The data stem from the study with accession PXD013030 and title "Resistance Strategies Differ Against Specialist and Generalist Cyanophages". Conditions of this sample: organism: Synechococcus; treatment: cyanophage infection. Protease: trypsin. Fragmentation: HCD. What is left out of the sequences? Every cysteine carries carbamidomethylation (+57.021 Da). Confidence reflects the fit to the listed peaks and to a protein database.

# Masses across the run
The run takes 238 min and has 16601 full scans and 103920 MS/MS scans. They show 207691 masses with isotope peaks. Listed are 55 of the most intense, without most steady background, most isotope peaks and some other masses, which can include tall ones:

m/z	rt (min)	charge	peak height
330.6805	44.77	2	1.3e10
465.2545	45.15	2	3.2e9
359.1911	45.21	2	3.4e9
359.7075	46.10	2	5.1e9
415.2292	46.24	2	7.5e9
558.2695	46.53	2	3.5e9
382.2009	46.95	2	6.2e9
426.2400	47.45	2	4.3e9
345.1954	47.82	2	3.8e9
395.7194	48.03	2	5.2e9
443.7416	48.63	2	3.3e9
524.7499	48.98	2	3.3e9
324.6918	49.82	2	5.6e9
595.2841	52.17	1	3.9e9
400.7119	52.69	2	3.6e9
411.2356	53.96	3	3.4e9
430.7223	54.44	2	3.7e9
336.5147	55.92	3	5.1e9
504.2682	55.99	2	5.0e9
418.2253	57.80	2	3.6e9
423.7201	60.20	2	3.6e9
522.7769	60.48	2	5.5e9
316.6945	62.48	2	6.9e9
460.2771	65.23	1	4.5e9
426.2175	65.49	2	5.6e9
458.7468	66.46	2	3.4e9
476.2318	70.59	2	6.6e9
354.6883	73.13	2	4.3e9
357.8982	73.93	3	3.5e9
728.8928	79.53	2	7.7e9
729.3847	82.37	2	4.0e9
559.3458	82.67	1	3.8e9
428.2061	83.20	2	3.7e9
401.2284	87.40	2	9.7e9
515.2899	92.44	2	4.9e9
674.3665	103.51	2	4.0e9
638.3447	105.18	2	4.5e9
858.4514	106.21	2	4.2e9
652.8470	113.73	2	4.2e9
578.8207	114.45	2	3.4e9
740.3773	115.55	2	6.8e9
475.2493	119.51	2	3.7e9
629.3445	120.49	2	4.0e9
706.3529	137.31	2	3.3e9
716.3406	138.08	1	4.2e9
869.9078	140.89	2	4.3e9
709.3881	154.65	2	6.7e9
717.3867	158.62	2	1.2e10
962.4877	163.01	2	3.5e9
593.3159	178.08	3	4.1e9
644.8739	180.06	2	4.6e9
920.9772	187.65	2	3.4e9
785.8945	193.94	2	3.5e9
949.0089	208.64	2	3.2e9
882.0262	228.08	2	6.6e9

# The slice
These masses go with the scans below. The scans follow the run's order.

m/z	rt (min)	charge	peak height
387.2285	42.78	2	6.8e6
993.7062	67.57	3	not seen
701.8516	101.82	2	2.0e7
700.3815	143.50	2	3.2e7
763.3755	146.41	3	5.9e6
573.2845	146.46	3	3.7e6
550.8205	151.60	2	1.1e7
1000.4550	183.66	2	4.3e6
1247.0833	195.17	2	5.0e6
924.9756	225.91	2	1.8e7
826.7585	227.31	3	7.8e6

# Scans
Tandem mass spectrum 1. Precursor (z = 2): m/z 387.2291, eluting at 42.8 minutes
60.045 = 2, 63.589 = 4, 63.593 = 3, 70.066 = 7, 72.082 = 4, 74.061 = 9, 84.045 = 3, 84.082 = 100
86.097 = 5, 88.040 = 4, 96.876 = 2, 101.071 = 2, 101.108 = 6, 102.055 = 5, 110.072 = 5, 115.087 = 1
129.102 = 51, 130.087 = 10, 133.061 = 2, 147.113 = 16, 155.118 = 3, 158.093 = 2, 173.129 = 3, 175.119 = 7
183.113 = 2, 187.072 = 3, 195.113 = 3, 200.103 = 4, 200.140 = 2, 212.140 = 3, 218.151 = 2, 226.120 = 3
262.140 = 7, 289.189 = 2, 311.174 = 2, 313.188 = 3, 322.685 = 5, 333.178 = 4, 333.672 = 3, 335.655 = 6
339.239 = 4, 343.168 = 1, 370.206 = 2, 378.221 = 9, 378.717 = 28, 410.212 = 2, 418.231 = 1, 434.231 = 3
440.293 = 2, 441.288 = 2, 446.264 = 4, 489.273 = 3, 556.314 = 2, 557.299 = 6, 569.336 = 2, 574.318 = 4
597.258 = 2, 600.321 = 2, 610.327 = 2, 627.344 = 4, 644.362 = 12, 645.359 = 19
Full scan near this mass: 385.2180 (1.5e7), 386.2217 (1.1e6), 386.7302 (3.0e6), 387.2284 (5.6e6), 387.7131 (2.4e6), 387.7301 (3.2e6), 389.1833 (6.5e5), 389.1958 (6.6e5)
Suggested sequence: KAQLADK
Posterior probability: 99%
Fragment ions: 84.045: imm Q-NH3; 84.082: imm K-NH3; 86.097: imm L/I; 88.040: imm D; 101.071: imm Q; 101.108: a1; 129.102: y1-H2O; 130.087: y1-NH3; 147.113: y1; 183.113: b2-NH3; 200.140: b2; 212.140: b4-H2O++; 262.140: y2; 311.174: b3-NH3; 313.188: internal-AQL; 333.178: y3; 378.221: p-H2O++; 378.717: p-NH3++; 441.288: b4; 446.264: y4; 556.314: y5-H2O; 557.299: y5-NH3; 574.318: y5; 610.327: b6-NH3; 627.344: b6; 645.359: y6

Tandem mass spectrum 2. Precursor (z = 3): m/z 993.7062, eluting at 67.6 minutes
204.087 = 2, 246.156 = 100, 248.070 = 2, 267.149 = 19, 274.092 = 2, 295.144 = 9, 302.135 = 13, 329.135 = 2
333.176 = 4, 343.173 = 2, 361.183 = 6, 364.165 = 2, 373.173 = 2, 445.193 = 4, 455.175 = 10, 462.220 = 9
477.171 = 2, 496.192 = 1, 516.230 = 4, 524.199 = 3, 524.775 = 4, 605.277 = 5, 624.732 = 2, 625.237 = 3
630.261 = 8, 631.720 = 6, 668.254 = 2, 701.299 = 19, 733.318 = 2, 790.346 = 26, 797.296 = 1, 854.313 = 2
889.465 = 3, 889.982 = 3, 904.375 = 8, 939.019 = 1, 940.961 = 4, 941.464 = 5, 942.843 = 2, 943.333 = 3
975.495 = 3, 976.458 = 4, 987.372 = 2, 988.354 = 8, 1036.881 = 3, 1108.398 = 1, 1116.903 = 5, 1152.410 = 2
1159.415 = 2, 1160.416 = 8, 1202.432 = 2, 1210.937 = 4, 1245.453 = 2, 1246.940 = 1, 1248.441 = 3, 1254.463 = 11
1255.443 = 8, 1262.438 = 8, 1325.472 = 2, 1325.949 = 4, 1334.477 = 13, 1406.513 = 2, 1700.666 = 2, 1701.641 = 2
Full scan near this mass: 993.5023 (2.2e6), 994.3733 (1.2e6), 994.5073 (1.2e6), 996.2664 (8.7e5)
Suggested sequence: FFCSTSCSTGHANNEQCHGEGSCGCK
Posterior probability: 40%
Lower-ranked matches: none of these, probability 60%
Fragment ions: 267.149: a2; 295.144: b2; 364.165: y3; 455.175: b3; 496.192: y9++; 524.199: y4; 625.237: b5-H2O; 631.720: y11-NH3++; 668.254: y6; 797.296: y7; 854.313: y8; 942.843: y17-NH3++; 1036.881: y19-NH3++; 1116.903: y20-NH3++; 1160.416: y21-NH3++; 1210.937: y22-NH3++; 1254.463: b11-H2O; 1262.438: y11-NH3; 1334.477: y24-NH3++; 1700.666: b15

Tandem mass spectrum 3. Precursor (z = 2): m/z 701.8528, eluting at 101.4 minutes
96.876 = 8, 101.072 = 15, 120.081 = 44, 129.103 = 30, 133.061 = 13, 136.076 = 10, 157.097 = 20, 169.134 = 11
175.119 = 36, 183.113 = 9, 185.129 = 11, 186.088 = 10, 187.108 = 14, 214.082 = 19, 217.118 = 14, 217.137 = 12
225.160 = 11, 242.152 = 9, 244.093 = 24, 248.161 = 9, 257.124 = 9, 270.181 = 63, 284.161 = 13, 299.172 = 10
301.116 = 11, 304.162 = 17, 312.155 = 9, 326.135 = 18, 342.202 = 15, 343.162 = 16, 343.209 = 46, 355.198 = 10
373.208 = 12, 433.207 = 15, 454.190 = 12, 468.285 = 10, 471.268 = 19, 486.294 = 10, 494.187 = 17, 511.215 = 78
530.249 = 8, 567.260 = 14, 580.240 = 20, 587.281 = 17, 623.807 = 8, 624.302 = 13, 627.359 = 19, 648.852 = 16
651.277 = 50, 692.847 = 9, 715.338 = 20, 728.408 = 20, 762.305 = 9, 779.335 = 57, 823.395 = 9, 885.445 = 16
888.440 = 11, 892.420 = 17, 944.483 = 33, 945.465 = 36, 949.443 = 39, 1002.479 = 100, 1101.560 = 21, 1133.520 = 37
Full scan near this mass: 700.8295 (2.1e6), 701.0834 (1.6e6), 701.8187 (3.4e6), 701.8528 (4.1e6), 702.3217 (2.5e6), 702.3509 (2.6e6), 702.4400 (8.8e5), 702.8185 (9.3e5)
Suggested sequence: GVLMGGCTGVQPAR
Posterior probability: 99%
Fragment ions: 101.072: imm Q; 129.103: a2; 157.097: b2; 175.119: y1; 270.181: b3; 343.209: y3; 471.268: y4; 567.260: y11++; 623.807: y12++; 627.359: y6; 692.847: p-H2O++; 728.408: y7; 888.440: y8; 945.465: y9; 1002.479: y10; 1133.520: y11

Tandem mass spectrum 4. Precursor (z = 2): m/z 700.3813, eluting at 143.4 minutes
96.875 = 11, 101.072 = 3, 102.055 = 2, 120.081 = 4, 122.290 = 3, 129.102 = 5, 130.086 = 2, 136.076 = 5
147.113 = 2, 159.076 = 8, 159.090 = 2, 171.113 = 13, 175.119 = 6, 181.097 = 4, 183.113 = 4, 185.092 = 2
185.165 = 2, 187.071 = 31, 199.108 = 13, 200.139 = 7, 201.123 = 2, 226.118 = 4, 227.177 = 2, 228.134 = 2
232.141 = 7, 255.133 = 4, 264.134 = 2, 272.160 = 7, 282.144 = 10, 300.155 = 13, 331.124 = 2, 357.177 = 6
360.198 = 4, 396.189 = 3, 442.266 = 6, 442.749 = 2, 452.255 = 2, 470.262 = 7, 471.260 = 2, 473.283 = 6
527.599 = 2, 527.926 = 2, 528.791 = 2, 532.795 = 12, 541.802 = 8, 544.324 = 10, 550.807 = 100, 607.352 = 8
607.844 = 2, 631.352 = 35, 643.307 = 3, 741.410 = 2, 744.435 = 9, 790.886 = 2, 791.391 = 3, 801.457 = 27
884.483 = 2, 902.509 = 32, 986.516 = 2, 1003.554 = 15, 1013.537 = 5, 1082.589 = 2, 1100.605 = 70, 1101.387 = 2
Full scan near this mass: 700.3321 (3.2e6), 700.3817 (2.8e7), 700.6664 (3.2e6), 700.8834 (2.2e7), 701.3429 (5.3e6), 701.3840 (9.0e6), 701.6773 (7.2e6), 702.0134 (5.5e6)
Suggested sequence: DALPTTGISALQGR
Posterior probability: 99%
Fragment ions: 101.072: imm Q; 159.076: a2; 171.113: internal-GI; 175.119: y1; 181.097: internal-PT-H2O; 183.113: internal-IS-H2O; 187.071: b2; 199.108: internal-PT; 201.123: internal-IS; 232.141: y2; 272.160: a3; 282.144: b3-H2O; 300.155: b3; 357.177: internal-PTTG; 360.198: y3; 442.749: y9-H2O++; 470.262: internal-PTTGI; 473.283: y4; 541.802: y11-H2O++; 544.324: y5; 550.807: y11++; 607.352: y12++; 631.352: y6; 744.435: y7; 801.457: y8; 902.509: y9; 1003.554: y10; 1082.589: y11-H2O; 1100.605: y11

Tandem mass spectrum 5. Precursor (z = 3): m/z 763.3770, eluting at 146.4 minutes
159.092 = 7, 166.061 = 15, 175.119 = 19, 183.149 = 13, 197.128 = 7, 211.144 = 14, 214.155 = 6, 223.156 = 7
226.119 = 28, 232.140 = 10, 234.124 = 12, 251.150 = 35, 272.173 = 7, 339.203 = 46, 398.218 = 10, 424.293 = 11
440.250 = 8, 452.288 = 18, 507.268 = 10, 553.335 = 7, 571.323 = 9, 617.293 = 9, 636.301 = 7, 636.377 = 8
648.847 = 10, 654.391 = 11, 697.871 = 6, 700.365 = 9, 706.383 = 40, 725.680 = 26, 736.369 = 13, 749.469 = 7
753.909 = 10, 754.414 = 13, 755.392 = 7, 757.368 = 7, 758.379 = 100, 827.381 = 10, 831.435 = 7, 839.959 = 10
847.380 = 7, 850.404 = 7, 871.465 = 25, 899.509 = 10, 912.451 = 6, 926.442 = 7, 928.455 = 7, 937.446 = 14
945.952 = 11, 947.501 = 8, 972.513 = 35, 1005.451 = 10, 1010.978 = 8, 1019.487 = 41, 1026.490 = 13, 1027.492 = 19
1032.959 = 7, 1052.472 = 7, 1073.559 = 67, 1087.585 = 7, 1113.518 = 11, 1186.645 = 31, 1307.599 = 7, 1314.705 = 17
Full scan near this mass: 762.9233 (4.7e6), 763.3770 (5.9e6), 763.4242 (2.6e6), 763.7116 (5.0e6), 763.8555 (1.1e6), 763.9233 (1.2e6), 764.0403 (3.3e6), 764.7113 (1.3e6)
Suggested sequence: IHFNLENIGHSGGPDEPDLAR
Posterior probability: 90%
Fragment ions: 175.119: y1; 223.156: a2; 251.150: b2; 398.218: b3; 571.323: y5; 700.365: y6; 725.680: y20+++; 757.368: p-H2O+++; 850.404: b16-H2O++; 912.451: y8; 937.446: y18-NH3++; 945.952: y18++; 1010.978: y19-NH3++; 1019.487: y19++; 1026.490: y10; 1113.518: y11; 1307.599: y13
Apparently also in the isolation window: LPQITTLPNSVEGR, charge 2, m/z 762.92; its peaks: 211.144: b2; 232.140: y2; 339.203: b3; 452.288: b4; 553.335: b5; 758.379: y7; 871.465: y8; 972.513: y9; 1073.559: y10; 1186.645: y11; 1314.705: y12

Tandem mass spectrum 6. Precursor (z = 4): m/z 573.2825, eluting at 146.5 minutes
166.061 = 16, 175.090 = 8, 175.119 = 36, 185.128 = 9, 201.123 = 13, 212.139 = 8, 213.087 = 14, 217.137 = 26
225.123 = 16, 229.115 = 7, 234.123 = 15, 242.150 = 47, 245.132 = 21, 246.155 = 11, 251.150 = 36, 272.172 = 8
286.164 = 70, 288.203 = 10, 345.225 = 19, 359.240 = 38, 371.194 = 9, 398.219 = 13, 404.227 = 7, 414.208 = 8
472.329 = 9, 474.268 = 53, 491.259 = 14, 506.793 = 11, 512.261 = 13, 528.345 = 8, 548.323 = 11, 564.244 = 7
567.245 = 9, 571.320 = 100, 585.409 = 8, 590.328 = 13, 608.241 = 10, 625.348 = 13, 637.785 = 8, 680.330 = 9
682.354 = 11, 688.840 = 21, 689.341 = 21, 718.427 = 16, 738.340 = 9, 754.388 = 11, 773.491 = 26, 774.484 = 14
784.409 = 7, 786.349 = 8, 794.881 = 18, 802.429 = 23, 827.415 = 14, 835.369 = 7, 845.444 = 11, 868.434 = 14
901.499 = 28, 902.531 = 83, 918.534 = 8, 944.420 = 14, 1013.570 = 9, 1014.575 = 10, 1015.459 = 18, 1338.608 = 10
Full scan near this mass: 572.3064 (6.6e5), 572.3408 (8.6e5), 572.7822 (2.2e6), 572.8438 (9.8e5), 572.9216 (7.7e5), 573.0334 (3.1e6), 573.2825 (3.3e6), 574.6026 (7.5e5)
Suggested sequence: IHFNLENIGHSGGPDEPDLAR with an M+2 precursor
Posterior probability: 99%
Fragment ions: 175.119: y1; 185.128: internal-LA; 213.087: internal-PD; 246.155: y2; 251.150: b2; 286.164: y5++; 359.240: y3; 398.219: b3; 474.268: y4; 491.259: b8++; 512.261: b4; 571.320: y5; 625.348: b5; 680.330: b13-NH3++; 682.354: y6-H2O; 688.840: b13++; 689.341: b13++ isotope; 754.388: b6; 794.881: b15++; 868.434: b7

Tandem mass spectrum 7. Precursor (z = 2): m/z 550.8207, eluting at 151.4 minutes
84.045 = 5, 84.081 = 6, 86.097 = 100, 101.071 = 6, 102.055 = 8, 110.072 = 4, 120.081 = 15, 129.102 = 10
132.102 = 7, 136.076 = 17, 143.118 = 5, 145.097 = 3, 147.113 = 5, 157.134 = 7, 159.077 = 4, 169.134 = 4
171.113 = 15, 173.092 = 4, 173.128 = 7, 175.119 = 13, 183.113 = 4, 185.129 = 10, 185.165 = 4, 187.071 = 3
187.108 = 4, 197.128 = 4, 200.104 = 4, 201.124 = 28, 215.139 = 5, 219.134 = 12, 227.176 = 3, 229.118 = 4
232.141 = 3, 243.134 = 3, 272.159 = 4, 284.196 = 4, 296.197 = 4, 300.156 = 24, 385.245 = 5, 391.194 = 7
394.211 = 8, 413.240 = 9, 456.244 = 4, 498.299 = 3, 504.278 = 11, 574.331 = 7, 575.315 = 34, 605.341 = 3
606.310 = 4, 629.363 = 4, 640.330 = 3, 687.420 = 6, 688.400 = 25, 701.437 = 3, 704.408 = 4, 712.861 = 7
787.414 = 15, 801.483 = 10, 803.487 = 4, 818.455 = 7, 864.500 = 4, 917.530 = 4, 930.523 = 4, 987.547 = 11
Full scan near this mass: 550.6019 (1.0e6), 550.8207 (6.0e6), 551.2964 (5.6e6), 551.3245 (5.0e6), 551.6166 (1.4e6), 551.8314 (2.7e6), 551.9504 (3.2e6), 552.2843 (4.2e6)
Suggested sequence: LGELLALSER
Posterior probability: 99%
Fragment ions: 84.045: imm E-H2O; 86.097: imm L/I; 102.055: imm E; 143.118: a2; 157.134: internal-LA-CO; 159.077: internal-GE-CO; 171.113: b2; 173.128: internal-LS-CO; 175.119: y1; 183.113: internal-LS-H2O; 185.129: internal-LA; 187.071: internal-GE; 201.124: internal-LS; 215.139: internal-EL-CO; 227.176: internal-LL; 243.134: internal-EL; 272.159: a3; 300.156: b3; 385.245: a4; 391.194: y3; 413.240: b4; 504.278: y4; 575.315: y5; 688.400: y6; 801.483: y7; 930.523: y8; 987.547: y9

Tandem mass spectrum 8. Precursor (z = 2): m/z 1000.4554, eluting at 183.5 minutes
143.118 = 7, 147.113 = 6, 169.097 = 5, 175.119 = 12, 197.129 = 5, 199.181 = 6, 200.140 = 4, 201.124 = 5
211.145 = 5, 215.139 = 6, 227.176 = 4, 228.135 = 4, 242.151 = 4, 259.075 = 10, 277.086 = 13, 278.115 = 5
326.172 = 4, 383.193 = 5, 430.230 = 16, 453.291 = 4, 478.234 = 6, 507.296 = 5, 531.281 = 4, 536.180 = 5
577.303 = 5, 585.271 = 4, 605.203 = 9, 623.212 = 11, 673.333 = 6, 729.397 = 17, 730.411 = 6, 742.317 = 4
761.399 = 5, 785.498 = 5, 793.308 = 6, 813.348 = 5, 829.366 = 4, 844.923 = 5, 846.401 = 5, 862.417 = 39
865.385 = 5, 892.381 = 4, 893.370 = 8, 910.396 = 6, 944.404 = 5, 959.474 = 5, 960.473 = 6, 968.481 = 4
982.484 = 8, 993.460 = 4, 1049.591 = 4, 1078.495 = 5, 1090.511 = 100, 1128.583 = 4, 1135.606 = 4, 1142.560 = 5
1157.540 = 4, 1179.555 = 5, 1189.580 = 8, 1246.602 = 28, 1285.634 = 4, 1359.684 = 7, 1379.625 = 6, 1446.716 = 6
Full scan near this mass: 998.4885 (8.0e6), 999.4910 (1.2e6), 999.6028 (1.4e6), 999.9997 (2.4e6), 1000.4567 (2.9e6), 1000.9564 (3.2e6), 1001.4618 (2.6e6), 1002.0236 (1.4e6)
Suggested sequence: EM(ox)YNSLGVPMPGMVEAMK
Posterior probability: 99%
Fragment ions: 147.113: y1; 197.129: internal-VP; 201.124: internal-SL; 259.075: b2-H2O; 277.086: b2; 278.115: internal-YN; 478.234: y4; 536.180: b4-H2O; 577.303: y5; 585.271: internal-PGMVEA; 623.212: b5-H2O; 846.401: b8-CH4SO; 862.417: y8; 892.381: b8-H2O; 893.370: b8-NH3; 910.396: b8; 993.460: y9; 1090.511: y10; 1189.580: y11; 1246.602: y12; 1359.684: y13; 1446.716: y14

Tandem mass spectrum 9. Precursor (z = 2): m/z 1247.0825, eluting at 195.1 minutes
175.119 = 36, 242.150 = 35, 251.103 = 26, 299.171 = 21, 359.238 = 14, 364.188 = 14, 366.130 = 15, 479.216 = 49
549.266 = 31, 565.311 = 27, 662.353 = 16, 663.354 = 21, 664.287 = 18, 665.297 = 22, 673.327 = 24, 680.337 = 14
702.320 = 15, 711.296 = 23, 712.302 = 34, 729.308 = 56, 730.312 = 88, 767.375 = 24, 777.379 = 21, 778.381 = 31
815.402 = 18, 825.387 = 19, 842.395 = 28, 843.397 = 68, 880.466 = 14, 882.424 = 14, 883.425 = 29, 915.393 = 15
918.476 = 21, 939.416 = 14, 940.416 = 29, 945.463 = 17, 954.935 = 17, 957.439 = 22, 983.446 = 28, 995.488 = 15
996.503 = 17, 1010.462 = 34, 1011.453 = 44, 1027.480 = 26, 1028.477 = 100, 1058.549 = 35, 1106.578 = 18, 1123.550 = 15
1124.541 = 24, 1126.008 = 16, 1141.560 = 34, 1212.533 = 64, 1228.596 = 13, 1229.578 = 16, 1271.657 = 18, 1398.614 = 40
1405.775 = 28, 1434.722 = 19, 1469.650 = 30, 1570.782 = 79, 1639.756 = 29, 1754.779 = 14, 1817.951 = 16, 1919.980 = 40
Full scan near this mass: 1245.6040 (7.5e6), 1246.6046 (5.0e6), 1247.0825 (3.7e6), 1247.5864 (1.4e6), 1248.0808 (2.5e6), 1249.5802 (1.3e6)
Suggested sequence: IQLGDGPGN(deam)GLAWGCDLSDQYVR with an M+1 precursor
Posterior probability: 90%
Fragment ions: 175.119: y1; 242.150: b2; 299.171: internal-QLG; 565.311: y4; 663.354: b7-H2O; 680.337: y5; 767.375: y6; 954.935: y17++; 983.446: y18++; 995.488: y8; 1126.008: y21++; 1212.533: y10; 1398.614: y11; 1469.650: y12; 1639.756: y14; 1754.779: y15

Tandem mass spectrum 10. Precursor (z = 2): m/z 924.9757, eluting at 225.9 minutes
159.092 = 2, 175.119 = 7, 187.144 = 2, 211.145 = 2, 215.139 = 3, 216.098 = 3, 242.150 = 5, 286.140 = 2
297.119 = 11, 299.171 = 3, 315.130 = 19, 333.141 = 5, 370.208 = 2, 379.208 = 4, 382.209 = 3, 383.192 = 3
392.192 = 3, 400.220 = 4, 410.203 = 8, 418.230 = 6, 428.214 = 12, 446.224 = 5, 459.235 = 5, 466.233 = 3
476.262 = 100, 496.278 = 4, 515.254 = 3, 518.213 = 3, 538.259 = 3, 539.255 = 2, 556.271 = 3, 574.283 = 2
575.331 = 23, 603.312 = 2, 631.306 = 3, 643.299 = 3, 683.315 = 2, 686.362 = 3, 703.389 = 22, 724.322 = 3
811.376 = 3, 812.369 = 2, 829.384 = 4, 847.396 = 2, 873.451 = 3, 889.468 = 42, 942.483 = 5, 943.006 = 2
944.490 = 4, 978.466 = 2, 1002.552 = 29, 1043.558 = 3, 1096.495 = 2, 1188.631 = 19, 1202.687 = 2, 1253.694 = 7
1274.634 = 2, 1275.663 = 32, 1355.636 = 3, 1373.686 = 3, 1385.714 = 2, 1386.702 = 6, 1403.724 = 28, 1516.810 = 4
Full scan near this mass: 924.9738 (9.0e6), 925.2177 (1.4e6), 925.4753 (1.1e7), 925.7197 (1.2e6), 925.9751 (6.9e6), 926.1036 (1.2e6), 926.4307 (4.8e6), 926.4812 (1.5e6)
Suggested sequence: GSSTIQSWLWQVPGFR
Posterior probability: 99%
Fragment ions: 159.092: imm W; 175.119: y1; 187.144: internal-TI-CO; 215.139: internal-TI; 216.098: internal-QS; 242.150: internal-IQ; 315.130: b4-H2O; 333.141: b4; 379.208: y3; 382.209: internal-QVPG; 418.230: a5; 428.214: b5-H2O; 446.224: b5; 459.235: y4-NH3; 476.262: y4; 556.271: b6-H2O; 574.283: b6; 575.331: y5; 643.299: b7-H2O; 686.362: y6-NH3; 703.389: y6; 829.384: b8-H2O; 847.396: b8; 889.468: y7; 1002.552: y8; 1188.631: y9; 1275.663: y10; 1373.686: b12; 1385.714: y11-H2O; 1386.702: y11-NH3; 1403.724: y11; 1516.810: y12

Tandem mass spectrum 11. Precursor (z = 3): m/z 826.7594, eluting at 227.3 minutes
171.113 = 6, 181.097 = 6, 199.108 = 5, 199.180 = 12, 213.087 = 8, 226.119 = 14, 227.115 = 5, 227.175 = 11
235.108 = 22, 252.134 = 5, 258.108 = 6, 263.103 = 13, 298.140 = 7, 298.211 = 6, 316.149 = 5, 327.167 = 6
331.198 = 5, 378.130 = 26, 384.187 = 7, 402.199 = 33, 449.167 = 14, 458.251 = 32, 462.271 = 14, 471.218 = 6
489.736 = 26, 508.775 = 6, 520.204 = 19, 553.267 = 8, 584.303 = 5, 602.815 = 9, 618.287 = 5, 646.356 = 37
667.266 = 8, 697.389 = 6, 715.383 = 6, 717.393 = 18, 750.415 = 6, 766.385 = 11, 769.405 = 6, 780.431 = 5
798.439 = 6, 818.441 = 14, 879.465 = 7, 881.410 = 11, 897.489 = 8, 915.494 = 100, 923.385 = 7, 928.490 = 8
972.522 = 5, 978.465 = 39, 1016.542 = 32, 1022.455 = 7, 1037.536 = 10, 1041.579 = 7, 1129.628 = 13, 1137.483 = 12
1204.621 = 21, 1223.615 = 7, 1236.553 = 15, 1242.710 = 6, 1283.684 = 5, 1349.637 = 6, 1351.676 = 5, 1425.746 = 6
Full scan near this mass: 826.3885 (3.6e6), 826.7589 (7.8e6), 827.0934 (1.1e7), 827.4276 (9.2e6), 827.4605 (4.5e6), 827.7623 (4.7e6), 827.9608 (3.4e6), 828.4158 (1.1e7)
Suggested sequence: DFDAAFQQVDVLLTPTAPSPAFK
Posterior probability: 99%
Fragment ions: 171.113: internal-TP-CO; 181.097: internal-TP-H2O; 199.108: internal-TP; 199.180: internal-LL-CO; 227.175: internal-LL; 235.108: a2; 258.108: internal-DAA; 263.103: b2; 378.130: b3; 449.167: b4; 458.251: y9++; 462.271: y4; 471.218: internal-QQVD; 508.775: y10++; 520.204: b5; 646.356: y6; 667.266: b6; 717.393: y7; 818.441: y8; 897.489: y9-H2O; 915.494: y9; 923.385: b8; 1016.542: y10; 1022.455: b9; 1129.628: y11; 1137.483: b10; 1236.553: b11; 1242.710: y12; 1349.637: b12

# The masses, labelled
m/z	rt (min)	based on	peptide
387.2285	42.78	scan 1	KAQLADK
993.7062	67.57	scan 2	FFCSTSCSTGHANNEQCHGEGSCGCK (only a guess)
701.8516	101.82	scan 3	GVLMGGCTGVQPAR
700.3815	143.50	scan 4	DALPTTGISALQGR
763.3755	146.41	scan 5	IHFNLENIGHSGGPDEPDLAR
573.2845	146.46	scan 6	IHFNLENIGHSGGPDEPDLAR with an M+2 precursor
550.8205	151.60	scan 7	LGELLALSER
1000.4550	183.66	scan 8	EM(ox)YNSLGVPMPGMVEAMK
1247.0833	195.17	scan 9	IQLGDGPGN(deam)GLAWGCDLSDQYVR with an M+1 precursor
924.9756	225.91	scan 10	GSSTIQSWLWQVPGFR
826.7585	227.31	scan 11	DFDAAFQQVDVLLTPTAPSPAFK